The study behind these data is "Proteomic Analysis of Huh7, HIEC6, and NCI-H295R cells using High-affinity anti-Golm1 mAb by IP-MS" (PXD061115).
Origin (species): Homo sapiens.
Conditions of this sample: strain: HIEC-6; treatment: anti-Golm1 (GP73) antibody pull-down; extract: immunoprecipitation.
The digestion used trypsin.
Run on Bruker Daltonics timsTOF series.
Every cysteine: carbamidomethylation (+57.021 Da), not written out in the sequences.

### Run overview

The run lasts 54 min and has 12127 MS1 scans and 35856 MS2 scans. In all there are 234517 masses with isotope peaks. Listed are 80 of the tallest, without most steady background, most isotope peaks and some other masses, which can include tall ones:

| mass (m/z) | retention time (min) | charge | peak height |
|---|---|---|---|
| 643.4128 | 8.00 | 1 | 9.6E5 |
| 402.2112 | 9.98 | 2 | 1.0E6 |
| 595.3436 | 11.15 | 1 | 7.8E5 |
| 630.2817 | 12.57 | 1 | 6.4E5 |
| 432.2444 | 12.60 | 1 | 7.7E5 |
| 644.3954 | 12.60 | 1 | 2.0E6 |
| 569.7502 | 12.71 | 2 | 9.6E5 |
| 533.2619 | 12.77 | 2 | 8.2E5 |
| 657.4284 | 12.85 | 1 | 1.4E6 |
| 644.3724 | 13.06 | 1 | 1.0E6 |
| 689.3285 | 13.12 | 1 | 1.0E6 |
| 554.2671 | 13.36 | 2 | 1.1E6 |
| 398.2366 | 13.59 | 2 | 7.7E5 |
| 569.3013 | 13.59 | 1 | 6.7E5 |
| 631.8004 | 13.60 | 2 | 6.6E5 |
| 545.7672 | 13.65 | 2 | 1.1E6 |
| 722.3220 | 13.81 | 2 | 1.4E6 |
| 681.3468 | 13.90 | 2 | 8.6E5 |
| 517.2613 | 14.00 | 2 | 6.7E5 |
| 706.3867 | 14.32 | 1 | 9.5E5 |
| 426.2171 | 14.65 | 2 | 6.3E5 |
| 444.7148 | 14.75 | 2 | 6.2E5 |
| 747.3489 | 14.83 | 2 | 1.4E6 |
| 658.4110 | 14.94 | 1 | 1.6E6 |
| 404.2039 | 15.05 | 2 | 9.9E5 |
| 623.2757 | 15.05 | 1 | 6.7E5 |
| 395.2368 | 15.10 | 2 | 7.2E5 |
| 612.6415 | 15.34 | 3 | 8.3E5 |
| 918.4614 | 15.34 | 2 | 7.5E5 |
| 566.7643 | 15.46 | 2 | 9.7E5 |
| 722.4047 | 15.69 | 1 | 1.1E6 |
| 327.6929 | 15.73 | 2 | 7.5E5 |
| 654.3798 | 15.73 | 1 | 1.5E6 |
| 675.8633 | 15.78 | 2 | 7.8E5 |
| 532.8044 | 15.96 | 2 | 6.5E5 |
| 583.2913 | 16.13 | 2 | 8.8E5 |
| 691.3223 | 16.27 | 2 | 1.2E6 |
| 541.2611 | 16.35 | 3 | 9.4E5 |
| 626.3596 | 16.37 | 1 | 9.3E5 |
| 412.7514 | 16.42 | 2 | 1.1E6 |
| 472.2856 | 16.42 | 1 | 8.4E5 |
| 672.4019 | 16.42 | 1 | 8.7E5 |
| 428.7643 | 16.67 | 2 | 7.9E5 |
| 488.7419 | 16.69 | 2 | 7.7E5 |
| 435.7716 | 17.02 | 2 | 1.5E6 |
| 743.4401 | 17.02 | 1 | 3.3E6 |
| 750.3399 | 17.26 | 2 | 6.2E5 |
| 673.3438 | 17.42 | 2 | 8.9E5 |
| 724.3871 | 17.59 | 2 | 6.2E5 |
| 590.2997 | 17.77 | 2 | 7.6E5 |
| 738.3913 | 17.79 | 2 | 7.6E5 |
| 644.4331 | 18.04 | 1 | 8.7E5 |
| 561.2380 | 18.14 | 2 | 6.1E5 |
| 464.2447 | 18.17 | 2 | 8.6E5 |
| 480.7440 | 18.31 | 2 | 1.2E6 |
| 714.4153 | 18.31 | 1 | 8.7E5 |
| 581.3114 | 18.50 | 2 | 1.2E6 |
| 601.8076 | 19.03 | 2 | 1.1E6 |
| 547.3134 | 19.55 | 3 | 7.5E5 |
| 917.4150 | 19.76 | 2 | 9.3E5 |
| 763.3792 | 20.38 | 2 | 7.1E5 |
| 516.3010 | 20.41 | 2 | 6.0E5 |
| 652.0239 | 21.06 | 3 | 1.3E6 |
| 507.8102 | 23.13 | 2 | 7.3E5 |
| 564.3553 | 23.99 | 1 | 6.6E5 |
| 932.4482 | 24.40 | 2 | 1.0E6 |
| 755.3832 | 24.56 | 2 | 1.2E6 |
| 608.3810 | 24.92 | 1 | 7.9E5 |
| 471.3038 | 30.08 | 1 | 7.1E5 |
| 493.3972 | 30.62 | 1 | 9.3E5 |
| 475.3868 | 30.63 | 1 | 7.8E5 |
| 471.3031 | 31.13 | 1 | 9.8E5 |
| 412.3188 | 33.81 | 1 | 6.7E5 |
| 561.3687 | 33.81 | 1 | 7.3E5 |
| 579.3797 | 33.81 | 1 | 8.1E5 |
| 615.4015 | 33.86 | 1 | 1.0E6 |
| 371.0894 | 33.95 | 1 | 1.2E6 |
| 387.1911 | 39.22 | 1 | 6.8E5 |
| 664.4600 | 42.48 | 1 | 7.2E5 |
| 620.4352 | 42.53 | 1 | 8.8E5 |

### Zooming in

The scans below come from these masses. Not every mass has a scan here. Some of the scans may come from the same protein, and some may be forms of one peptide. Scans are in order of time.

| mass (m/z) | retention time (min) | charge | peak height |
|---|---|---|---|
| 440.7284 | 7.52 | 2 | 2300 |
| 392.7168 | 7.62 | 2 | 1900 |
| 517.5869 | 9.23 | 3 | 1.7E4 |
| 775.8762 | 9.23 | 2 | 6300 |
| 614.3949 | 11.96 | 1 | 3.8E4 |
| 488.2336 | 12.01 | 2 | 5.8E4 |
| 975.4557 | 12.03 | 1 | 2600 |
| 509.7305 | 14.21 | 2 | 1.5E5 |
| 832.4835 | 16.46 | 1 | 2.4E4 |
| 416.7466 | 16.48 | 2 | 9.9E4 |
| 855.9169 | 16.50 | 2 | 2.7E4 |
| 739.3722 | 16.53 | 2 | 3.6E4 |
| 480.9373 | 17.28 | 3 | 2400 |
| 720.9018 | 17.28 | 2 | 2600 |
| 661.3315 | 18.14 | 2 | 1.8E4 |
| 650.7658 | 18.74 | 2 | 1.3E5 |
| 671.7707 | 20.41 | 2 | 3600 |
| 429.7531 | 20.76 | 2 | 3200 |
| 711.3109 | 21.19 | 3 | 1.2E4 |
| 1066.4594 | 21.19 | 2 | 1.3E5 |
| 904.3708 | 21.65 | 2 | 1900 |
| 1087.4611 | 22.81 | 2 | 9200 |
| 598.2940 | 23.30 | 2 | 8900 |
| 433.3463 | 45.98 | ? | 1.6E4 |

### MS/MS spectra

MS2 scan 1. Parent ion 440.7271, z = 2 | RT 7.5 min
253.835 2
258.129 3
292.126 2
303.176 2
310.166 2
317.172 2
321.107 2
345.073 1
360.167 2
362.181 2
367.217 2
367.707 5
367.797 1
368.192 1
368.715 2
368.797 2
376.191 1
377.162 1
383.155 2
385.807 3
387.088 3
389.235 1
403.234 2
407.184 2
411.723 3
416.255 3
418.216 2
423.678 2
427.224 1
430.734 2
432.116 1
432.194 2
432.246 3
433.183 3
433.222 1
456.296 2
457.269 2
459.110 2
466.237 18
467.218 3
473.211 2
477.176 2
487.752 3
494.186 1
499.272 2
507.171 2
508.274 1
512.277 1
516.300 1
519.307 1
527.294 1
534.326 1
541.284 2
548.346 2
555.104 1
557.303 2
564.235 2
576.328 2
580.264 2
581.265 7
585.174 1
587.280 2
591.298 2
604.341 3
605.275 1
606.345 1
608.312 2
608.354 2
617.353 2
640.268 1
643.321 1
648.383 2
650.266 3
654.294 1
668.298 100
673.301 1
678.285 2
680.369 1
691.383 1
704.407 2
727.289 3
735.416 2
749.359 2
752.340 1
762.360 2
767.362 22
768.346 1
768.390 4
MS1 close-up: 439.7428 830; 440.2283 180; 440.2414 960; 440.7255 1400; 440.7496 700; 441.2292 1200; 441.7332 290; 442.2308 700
Peptide matches:
1. IVSDYQR - 0.99
What each peak is: y5 668.298; y6 767.362; y3 466.237; y4 581.265; int YQ 292.126; y6-H2O 749.359; y2 303.176; y4-NH3 564.235; int SDYQ 494.186

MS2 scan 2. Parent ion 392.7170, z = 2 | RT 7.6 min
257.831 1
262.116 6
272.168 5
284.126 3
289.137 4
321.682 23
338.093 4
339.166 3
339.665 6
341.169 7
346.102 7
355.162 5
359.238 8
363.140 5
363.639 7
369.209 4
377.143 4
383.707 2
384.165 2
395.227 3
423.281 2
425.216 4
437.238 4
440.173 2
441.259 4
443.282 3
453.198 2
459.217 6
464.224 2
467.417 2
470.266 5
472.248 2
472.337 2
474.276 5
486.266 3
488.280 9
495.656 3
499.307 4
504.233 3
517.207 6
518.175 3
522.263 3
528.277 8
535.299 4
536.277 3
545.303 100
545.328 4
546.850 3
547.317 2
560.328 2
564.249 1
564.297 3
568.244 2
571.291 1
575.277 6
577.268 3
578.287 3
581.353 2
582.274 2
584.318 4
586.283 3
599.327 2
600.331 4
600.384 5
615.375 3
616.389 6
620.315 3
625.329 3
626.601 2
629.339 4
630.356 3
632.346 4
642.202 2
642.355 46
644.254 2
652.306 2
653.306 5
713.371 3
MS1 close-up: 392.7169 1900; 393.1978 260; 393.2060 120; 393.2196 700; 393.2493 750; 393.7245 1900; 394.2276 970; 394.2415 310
Peptide matches:
1. AAPGEALR - 0.75
What each peak is: y5 545.303; y6 642.355; y6^2+ 321.682; y4 488.280; y5-NH3 528.277; y3 359.238; int APGE 355.162; y6-NH3 625.329; int PGE 284.126

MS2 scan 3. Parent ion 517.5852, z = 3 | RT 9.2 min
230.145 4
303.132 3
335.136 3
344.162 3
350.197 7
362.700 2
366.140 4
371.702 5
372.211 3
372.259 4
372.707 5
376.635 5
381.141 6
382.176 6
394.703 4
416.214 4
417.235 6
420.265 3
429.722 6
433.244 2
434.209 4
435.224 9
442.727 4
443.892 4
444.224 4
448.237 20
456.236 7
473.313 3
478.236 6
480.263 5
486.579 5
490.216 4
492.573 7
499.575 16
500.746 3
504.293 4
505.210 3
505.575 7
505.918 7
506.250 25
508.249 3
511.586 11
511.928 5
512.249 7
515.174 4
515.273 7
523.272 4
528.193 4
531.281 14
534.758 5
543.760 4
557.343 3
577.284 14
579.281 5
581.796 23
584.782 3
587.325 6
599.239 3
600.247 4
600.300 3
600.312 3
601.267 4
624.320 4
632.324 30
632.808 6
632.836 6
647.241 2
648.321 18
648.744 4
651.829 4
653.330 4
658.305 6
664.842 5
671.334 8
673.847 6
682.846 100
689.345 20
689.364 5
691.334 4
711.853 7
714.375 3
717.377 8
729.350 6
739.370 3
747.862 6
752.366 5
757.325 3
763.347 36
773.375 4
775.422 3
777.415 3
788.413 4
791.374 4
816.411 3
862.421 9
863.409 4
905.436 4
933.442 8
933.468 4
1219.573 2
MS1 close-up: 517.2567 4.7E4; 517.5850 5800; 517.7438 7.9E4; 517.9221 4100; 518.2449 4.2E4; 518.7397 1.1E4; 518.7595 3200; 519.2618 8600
Peptide matches:
1. GETTTKAVDAETAEK - 0.99
What each peak is: y13^2+ 682.846; y7 763.347; y12^2+ 632.324; y11^2+ 581.796; y4 448.237; b7 689.345; y6 648.321; y5 577.284; y10^2+ 531.281; parent-H2O^3+ 511.586; y8 862.421; b7-H2O 671.334; y9 933.442; y13-H2O^2+ 673.847; y7^2+ 382.176; b8^2+ 394.703; b8 788.413; b5 490.216; b11-NH3^2+ 543.760; b6-H2O 600.300

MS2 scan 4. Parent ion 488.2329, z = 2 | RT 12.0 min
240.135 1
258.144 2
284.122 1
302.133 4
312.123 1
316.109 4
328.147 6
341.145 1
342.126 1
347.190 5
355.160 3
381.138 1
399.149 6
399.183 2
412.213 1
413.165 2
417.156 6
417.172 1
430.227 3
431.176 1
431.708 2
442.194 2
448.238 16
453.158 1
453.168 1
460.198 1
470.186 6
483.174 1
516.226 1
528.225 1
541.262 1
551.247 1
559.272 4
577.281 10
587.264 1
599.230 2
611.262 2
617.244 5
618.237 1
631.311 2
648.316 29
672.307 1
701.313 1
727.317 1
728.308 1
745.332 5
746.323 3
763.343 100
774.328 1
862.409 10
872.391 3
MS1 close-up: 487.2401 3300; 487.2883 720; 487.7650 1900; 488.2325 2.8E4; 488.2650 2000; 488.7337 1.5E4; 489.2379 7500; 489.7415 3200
Relative to scan 3, this peptide measures about 575.28 Da lighter. Recurring here: scan 3's y4, y5, y6, y7 and y8.
Peptide matches:
1. (ac)-AVDAETAEK - 0.90
What each peak is: y7 763.343; y6 648.316; y4 448.238; y8 862.409; y5 577.281; b3 328.147; int DAET 417.156; y7-H2O 745.332; y3 347.190; int AET 302.133; y5-H2O 559.272; y7-NH3 746.323; y4-H2O 430.227; b4 399.183; b6-H2O 611.262; y2-H2O 258.144; y8^2+ 431.708; int AET-H2O 284.122; b5 528.225; int ETAE 431.176

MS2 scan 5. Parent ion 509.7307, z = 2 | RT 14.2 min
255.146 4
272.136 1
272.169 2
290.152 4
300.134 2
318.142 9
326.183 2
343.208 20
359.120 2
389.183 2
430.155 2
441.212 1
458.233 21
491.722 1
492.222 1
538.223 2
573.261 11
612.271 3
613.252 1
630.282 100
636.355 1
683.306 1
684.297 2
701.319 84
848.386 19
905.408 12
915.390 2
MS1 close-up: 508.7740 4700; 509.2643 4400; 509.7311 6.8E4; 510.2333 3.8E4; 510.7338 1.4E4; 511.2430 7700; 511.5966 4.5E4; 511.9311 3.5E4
Peptide matches:
1. M(ox)IGACHASR - 0.50
2. M(ox)GIACHASR - 0.05
These differ by one swap of neighbours.
What each peak is under the best match: y5 630.282; y6 701.319; b3 318.142; a3 290.152; y5-H2O 612.271; b4 389.183; y6-NH3 684.297; b3-H2O 300.134; y5-NH3 613.252; y6-H2O 683.306

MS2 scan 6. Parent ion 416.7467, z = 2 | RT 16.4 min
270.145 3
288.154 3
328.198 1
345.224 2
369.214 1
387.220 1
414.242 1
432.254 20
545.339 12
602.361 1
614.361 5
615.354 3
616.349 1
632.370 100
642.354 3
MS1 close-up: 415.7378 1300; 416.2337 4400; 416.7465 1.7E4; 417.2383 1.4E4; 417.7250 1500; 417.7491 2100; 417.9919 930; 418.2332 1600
Peptide matches:
1. SISISVAR - 0.99
What each peak is: y6 632.370; y4 432.254; y5 545.339; y6-H2O 614.361; b3 288.154; b3-H2O 270.145; y3 345.224; int SISV 387.220; y3-NH3 328.198; y4-H2O 414.242

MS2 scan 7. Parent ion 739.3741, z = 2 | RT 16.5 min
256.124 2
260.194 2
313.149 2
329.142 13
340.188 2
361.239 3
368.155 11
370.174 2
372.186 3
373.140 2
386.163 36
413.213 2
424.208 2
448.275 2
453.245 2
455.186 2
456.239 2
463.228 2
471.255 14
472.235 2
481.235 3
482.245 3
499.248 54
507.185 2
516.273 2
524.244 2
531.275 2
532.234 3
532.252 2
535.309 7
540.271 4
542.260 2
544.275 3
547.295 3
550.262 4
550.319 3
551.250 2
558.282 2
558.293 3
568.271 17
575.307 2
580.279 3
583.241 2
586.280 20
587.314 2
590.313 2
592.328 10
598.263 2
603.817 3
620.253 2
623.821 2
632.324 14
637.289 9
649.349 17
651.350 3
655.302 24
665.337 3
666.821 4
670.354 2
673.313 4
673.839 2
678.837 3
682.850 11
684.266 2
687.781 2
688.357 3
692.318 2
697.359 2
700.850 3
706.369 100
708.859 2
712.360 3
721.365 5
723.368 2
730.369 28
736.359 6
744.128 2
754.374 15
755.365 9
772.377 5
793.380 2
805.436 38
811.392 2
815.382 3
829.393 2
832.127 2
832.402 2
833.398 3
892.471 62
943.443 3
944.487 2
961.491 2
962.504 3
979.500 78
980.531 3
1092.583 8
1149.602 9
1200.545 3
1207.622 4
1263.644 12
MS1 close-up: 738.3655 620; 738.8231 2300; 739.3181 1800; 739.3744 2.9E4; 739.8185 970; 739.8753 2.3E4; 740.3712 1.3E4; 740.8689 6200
Peptide matches:
1. (ac)-ATGGGLSSVGGGSSTIK - 0.90
What each peak is: y8 706.369; y11 979.500; y10 892.471; b6 499.248; y9 805.436; b5 386.163; parent-H2O^2+ 730.369; b8-H2O 655.302; b7 586.280; b7-H2O 568.271; y7 649.349; b9-H2O 754.374; y15^2+ 632.324; a6 471.255; b4 329.142; y15 1263.644; y16^2+ 682.850; b5-H2O 368.155; y6 592.328; y13 1149.602; y12 1092.583; y5 535.309; b9 772.377; b8 673.313; y8-H2O 688.357; b6-H2O 481.235; y3 361.239; b15-H2O 1200.545; b12 943.443; y14^2+ 603.817; y15-NH3^2+ 623.821; b10 829.393; a7 558.282; y11-H2O 961.491; y16-H2O^2+ 673.839; y2 260.194; y13^2+ 575.307; y4 448.275; b10-H2O 811.392

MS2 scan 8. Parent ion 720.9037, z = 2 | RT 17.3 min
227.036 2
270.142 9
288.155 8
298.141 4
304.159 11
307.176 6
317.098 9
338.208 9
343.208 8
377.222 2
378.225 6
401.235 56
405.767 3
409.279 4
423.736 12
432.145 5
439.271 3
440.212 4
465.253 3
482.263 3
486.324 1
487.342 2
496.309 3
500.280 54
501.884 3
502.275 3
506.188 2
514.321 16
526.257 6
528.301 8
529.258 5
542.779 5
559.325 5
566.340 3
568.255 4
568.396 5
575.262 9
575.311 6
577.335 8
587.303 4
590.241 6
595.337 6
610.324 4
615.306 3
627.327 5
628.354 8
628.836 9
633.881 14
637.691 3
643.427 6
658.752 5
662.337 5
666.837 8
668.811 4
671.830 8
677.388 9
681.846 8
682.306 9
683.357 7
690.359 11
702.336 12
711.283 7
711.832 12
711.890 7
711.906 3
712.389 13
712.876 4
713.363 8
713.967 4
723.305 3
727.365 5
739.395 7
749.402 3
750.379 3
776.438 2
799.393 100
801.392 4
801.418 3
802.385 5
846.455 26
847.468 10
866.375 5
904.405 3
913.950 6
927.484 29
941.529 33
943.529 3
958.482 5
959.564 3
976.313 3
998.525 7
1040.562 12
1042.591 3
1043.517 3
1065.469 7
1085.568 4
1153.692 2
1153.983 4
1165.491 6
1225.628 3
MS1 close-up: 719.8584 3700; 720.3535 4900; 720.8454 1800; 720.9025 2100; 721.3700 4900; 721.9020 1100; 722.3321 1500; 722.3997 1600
Peptide matches:
1. SSIIIKPSDPVER - 0.99
What each peak is: y7 799.393; b4 401.235; y4 500.280; b9 941.529; y8 927.484; b5 514.321; y11^2+ 633.881; parent-NH3^2+ 712.389; y9 1040.562; y6 702.336; y2 304.159; y12^2+ 677.388; b3-H2O 270.142; y10^2+ 577.335; b3 288.155; y4-H2O 482.263; b5-H2O 496.309; y5 615.306; parent-H2O^2+ 711.906; a5 486.324

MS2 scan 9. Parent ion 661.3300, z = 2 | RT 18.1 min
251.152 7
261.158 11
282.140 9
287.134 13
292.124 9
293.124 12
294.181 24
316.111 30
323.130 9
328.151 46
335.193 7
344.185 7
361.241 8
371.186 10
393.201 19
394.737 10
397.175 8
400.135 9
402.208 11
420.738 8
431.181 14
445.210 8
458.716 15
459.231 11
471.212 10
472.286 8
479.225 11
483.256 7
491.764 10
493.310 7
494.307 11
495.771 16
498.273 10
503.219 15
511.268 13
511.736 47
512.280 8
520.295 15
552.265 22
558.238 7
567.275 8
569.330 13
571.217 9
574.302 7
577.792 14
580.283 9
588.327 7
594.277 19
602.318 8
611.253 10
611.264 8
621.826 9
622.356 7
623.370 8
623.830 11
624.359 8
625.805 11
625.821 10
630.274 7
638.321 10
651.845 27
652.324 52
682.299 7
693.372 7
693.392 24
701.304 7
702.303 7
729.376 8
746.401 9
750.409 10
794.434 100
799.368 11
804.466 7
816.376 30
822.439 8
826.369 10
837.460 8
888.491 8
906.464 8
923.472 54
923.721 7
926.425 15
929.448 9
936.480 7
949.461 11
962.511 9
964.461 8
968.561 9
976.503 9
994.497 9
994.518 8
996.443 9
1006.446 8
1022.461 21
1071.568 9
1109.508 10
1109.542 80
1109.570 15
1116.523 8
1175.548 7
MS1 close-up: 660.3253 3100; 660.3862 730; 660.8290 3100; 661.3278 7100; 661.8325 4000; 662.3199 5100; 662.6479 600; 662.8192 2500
Compared with scan 4, this peptide measures about 346.19 Da heavier. Shared peaks include scan 4's b3. Moved by the same mass: scan 4's y3 to 693.392 (y6 here), y4 to 794.434 (y7 here), y5 to 923.472 (y8 here), y6 to 994.518 (y9 here), y7 to 1109.542 (y10 here).
Peptide matches:
1. (ac)-AVDAETAEKAFK - 0.70
What each peak is: y7 794.434; y10 1109.542; y8 923.472; parent-H2O^2+ 652.324; b3 328.151; int DAE 316.111; y6 693.392; y2 294.181; b9^2+ 479.225; y9-H2O 976.503; b6-H2O 611.264; y9 994.518; y8-NH3 906.464; y4 493.310; y5 622.356; b7-H2O 682.299; b11 1175.548

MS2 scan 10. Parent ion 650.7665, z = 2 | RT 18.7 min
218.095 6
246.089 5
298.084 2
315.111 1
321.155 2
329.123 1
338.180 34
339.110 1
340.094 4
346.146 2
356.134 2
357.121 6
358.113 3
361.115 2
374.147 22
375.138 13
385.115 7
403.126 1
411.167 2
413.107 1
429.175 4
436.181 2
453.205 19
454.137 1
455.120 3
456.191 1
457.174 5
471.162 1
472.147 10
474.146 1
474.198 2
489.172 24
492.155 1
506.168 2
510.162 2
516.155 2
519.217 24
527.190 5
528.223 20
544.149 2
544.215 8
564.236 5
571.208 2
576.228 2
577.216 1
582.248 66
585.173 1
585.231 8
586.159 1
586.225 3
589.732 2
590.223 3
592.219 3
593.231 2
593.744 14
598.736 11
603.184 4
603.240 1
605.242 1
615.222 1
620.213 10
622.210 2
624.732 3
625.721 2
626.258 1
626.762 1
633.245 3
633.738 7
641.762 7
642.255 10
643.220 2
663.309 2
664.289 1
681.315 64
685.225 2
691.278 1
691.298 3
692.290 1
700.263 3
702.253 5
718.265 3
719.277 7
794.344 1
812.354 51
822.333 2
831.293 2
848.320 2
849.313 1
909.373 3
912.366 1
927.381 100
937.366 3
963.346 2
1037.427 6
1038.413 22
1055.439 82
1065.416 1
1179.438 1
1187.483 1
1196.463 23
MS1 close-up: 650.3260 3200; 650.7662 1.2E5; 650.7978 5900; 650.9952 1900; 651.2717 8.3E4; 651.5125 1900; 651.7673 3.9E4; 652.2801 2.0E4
Peptide matches:
1. NMQDMVEDYR - 0.99
What each peak is: y7 927.381; y8 1055.439; y4 582.248; y5 681.315; y6 812.354; y2 338.180; b4 489.172; y8-H2O^2+ 519.217; y8-NH3 1038.413; b3 374.147; y8^2+ 528.223; y3 453.205; y9^2+ 593.744; parent-NH3^2+ 642.255; b4-NH3 472.147; b5 620.213; y9-NH3^2+ 585.231; b6 719.277; parent-H2O^2+ 641.762; b3-NH3 357.121; y8-H2O 1037.427; a2 218.095; b2 246.089; b6-NH3 702.253; y4-H2O 564.236; b5-NH3 603.184; a5 592.219; y7-H2O 909.373; y2-NH3 321.155; int QDMV 474.198; b8 963.346; b7-NH3 831.293; b3-H2O 356.134; b7 848.320; y5-H2O 663.309; int MQDM 506.168; y3-NH3 436.181; b4-H2O 471.162; y5-NH3 664.289; y6-H2O 794.344

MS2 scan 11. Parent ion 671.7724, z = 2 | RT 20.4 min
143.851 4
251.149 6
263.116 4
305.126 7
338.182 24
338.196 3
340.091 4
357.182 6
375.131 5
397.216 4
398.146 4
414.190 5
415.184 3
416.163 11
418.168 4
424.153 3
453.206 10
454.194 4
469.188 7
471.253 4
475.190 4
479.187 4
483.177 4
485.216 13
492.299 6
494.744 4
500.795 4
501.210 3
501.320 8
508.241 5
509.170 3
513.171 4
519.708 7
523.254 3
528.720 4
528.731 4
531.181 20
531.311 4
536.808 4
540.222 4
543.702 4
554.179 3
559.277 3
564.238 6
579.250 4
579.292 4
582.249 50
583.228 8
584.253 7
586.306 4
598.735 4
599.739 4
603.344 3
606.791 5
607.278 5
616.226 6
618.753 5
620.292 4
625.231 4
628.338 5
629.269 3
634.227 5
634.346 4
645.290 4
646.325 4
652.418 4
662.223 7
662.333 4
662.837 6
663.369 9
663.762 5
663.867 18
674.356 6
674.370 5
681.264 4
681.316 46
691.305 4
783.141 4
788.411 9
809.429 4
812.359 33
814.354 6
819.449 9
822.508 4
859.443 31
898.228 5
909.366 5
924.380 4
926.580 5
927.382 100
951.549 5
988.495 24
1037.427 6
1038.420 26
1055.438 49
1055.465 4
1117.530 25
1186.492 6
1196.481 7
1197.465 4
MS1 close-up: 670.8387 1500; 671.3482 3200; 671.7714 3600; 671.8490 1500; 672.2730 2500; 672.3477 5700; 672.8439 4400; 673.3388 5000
Relative to scan 10, this peptide measures about 42.01 Da heavier. Recurring here: that scan's y2, y3, y4, y5, y6, y7 and y8. Moved by the same mass: that scan's b3 to 416.163, b4 to 531.181, b5 to 662.223.
Peptide matches:
1. (ac)-NMQDMVEDYR - 0.90
What each peak is: y7 927.382; y4 582.249; y8 1055.438; y5 681.316; y6 812.359; y8-NH3 1038.420; y2 338.182; b4 531.181; b3 416.163; y3 453.206; b5 662.223; y8-NH3^2+ 519.708; y8-H2O 1037.427; y4-H2O 564.238; y9 1186.492; int MQD 375.131; a5 634.227; y7-H2O 909.366; b3-H2O 398.146; b4-H2O 513.171

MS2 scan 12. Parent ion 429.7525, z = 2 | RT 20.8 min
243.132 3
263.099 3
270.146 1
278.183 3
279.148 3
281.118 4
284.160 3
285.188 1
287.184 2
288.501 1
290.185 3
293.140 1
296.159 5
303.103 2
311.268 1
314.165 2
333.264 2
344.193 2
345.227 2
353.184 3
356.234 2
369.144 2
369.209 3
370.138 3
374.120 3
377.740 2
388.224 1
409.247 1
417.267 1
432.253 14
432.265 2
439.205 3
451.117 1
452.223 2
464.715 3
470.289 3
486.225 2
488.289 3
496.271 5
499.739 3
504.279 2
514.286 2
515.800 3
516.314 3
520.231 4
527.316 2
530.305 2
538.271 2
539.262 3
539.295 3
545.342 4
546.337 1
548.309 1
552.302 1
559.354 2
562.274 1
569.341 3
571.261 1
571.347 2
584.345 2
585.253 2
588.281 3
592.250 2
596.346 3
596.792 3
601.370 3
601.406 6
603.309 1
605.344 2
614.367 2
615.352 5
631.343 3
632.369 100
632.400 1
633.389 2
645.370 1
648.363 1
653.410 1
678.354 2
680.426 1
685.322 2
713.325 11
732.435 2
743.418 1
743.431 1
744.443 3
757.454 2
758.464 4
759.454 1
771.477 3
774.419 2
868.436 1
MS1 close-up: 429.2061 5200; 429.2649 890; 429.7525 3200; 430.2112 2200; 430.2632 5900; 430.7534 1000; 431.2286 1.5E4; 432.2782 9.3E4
Relative to scan 6, the neutral mass is about 26.01 Da heavier. Shared peaks include scan 6's y3, y4, y5 and y6. Moved by the same mass: that scan's b3 to 314.165.
Peptide matches:
1. (+26)-SISISVAR - 0.80
What each peak is: y6 632.369; y4 432.253; y6-NH3 615.352; b5-H2O 496.271; b3-H2O 296.159; y5 545.342; b5 514.286; b3 314.165; y3 345.227; y6-H2O 614.367; b4-H2O 409.247

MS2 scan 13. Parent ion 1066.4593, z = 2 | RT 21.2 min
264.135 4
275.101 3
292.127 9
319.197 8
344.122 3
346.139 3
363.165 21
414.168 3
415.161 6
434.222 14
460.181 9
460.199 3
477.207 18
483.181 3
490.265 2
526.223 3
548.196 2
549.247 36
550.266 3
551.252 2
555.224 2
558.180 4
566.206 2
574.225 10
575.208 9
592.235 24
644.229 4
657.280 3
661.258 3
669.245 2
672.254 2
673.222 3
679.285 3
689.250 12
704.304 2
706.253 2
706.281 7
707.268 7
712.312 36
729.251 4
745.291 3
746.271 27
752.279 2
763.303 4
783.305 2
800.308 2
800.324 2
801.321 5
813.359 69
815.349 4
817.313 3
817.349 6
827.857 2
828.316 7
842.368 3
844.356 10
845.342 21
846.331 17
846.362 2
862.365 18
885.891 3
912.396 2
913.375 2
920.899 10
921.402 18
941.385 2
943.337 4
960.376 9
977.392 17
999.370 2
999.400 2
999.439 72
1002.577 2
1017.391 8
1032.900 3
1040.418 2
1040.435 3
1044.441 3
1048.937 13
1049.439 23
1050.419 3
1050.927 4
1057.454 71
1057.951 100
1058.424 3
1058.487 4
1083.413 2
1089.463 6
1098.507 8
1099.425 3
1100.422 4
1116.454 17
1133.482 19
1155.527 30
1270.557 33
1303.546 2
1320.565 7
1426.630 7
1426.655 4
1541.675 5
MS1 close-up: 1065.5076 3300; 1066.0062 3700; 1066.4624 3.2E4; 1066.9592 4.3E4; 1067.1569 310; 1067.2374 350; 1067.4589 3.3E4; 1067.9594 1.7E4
Peptide matches:
1. QYANDNGVDGVWTYDDATK - 0.99
What each peak is: parent-NH3^2+ 1057.951; y8 999.439; parent-H2O^2+ 1057.454; y7 813.359; y5 549.247; y6 712.312; y11 1270.557; y10 1155.527; b7-NH3 746.271; b5 592.235; b3 363.165; b8-NH3 845.342; b11 1133.482; b8 862.365; y17^2+ isotope 921.402; b4 477.207; b11-NH3 1116.454; b9 977.392; y4 434.222; b6-NH3 689.250; b5-H2O 574.225; y17^2+ 920.899; b8-H2O 844.356; b2 292.127; b4-NH3 460.181; b5-NH3 575.208; y3 319.197; b10-NH3 1017.391; y9 1098.507; b6 706.281; y13 1426.655; b7 763.303; a2 264.135; b3-NH3 346.139; b2-NH3 275.101; b7-H2O 745.291; int VWTY 550.266

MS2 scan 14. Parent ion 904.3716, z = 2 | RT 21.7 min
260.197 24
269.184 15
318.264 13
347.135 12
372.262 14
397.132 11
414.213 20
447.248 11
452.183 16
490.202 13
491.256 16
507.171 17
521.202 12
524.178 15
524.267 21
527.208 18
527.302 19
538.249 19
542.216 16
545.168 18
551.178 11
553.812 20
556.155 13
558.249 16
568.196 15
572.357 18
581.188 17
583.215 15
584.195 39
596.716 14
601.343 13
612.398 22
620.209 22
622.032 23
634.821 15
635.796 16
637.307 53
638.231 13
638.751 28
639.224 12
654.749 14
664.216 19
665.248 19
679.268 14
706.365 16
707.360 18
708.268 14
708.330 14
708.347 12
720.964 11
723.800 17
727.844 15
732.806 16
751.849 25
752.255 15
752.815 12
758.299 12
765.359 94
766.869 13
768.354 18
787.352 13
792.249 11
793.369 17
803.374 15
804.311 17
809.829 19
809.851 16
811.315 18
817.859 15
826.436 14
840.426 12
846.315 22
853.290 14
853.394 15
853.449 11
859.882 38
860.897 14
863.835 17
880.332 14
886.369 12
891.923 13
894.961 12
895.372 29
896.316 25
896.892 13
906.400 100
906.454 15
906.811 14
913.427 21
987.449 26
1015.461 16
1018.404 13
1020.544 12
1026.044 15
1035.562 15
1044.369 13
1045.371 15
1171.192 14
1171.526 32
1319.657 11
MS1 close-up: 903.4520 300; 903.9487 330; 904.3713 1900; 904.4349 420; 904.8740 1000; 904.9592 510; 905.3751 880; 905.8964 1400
Peptide matches:
1. (ac)-FSSCGGGGGSFGAGGGFGSR - 0.40
What each peak is: y9 765.359; y7 637.307; parent-H2O^2+ 895.372; b10 896.316; b6-H2O 620.209; y19^2+ 809.829; b5 581.188; b4 524.178; b8 752.255; b6 638.231; y8 708.347

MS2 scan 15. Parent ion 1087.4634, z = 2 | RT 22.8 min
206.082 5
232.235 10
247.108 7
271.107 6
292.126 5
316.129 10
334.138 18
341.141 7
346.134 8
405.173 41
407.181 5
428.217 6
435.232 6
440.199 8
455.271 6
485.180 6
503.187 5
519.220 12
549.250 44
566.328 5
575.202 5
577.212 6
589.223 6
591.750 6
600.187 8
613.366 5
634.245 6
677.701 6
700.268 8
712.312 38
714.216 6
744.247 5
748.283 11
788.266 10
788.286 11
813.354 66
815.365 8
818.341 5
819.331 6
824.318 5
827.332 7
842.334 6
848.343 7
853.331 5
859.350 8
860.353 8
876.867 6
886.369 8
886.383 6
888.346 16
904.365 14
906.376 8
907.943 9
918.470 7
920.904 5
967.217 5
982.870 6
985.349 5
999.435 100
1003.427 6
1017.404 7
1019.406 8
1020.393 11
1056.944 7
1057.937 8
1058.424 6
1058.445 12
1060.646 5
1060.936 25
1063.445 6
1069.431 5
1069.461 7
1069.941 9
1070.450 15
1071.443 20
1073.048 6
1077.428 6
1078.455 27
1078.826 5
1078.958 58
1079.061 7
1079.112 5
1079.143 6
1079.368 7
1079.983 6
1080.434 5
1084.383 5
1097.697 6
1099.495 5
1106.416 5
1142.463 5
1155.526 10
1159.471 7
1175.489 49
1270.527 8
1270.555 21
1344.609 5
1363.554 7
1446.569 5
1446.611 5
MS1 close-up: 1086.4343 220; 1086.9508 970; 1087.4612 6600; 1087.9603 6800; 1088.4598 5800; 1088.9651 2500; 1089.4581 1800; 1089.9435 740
Compared with scan 13, this peptide measures about 42.01 Da heavier. Recurring here: scan 13's y5, y6, y7, y8, y10, y11 and y17^2+. Moved by the same mass: that scan's b2 to 334.138, b3 to 405.173, b4 to 519.220, b5 to 634.245, b6 to 748.283.
Peptide matches:
1. (ac)-QYANDNGVDGVWTYDDATK - 0.90
What each peak is: y8 999.435; y7 813.354; parent-NH3^2+ 1078.958; b11 1175.489; y5 549.250; b3 405.173; y6 712.312; parent-H2O^2+ 1078.455; y11 1270.555; b2 334.138; b8 904.365; b4 519.220; b6 748.283; b7-NH3 788.286; y10 1155.526; b2-H2O 316.129; b9 1019.406; b8-H2O 886.369; b10-H2O 1058.424; b5 634.245; y16-NH3^2+ 876.867; y17^2+ 920.904

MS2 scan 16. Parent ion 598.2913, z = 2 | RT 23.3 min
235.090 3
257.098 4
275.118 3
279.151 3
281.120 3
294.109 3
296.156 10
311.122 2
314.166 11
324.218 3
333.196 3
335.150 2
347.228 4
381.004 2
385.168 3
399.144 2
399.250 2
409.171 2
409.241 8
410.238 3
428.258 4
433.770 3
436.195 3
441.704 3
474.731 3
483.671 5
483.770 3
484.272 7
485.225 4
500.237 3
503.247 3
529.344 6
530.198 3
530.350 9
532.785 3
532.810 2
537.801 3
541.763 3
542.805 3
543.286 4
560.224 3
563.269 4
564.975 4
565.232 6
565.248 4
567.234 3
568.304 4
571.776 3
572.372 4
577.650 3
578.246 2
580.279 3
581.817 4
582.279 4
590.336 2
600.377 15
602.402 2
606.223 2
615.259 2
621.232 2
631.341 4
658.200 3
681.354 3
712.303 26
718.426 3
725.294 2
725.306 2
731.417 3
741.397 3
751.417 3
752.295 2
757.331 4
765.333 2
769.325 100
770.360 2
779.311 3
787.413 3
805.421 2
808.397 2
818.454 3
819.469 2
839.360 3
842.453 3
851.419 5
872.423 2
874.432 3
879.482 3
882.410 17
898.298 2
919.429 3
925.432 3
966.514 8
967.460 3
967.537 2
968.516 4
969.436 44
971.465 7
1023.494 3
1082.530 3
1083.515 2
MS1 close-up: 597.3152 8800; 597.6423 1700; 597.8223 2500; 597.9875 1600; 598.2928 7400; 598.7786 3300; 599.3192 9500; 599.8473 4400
Peptide matches:
1. (ac)-ALSIGFETCR - 0.90
What each peak is: y6 769.325; y8 969.436; y5 712.303; y7 882.410; b3 314.166; b3-H2O 296.156; b4-H2O 409.241; b5 484.272; y8^2+ 485.225; b6 631.341; y4 565.248; y6^2+ 385.168; y3 436.195; y9 1082.530; y7^2+ 441.704; y9^2+ 541.763; y6-NH3 752.295; y2 335.150

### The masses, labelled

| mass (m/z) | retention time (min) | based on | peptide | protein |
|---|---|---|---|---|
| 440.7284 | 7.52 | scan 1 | IVSDYQR | CPA4 |
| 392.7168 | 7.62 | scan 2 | AAPGEALR (uncertain) | LUZP1, if the peptide is right |
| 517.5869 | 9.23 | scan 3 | GETTTKAVDAETAEK | spg of Streptococcus sp., a contaminant |
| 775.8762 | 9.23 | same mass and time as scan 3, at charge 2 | GETTTKAVDAETAEK | spg of Streptococcus sp., a contaminant |
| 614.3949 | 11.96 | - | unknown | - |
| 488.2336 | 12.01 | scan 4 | (ac)-AVDAETAEK | spg of Streptococcus sp., a contaminant |
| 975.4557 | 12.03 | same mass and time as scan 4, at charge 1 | (ac)-AVDAETAEK | spg of Streptococcus sp., a contaminant |
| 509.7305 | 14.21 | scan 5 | M(ox)IGACHASR (only a guess) | THRB (or a close relative), if the peptide is right |
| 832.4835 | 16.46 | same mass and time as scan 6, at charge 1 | SISISVAR | KRT1 (or a close relative), a contaminant |
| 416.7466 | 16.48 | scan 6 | SISISVAR | KRT1 (or a close relative), a contaminant |
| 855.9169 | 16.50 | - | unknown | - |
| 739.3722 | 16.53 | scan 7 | (ac)-ATGGGLSSVGGGSSTIK | KRT6B (or a close relative), a contaminant |
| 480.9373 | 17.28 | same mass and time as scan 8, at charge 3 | SSIIIKPSDPVER | LUZP1 |
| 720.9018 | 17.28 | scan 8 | SSIIIKPSDPVER | LUZP1 |
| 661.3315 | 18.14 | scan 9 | (ac)-AVDAETAEKAFK (uncertain) | spg of Streptococcus sp., a contaminant, if the peptide is right |
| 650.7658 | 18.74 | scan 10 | NMQDMVEDYR | KRT1 (or a close relative), a contaminant |
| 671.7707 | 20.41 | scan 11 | (ac)-NMQDMVEDYR | KRT1 (or a close relative), a contaminant |
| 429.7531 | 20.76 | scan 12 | (+26)-SISISVAR (uncertain) | KRT1 (or a close relative), a contaminant, if the peptide is right |
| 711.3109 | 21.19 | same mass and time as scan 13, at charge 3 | QYANDNGVDGVWTYDDATK | spg of Streptococcus sp., a contaminant |
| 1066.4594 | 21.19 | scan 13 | QYANDNGVDGVWTYDDATK | spg of Streptococcus sp., a contaminant |
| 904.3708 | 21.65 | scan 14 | (ac)-FSSCGGGGGSFGAGGGFGSR (only a guess) | KRT1 (or a close relative), a contaminant, if the peptide is right |
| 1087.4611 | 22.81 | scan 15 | (ac)-QYANDNGVDGVWTYDDATK | spg of Streptococcus sp., a contaminant |
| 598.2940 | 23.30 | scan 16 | (ac)-ALSIGFETCR | CD44 |
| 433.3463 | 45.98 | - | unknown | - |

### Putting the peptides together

- Scans 3, 4, 13 and 15: 3 peptides of Immunoglobulin G-binding protein G (spg, P06654, Streptococcus sp.), a common contaminant. These scans cover residues 310-324 and 328-346 of its 448 residues. Scan 9 may belong here too.
- Scans 6, 10 and 11: 2 peptides of Keratin, type II cytoskeletal 1 (KRT1, P04264), a common contaminant. These scans cover residues 75-82 and 258-267 of its 644 residues. Scans 12 and 14 may belong here too.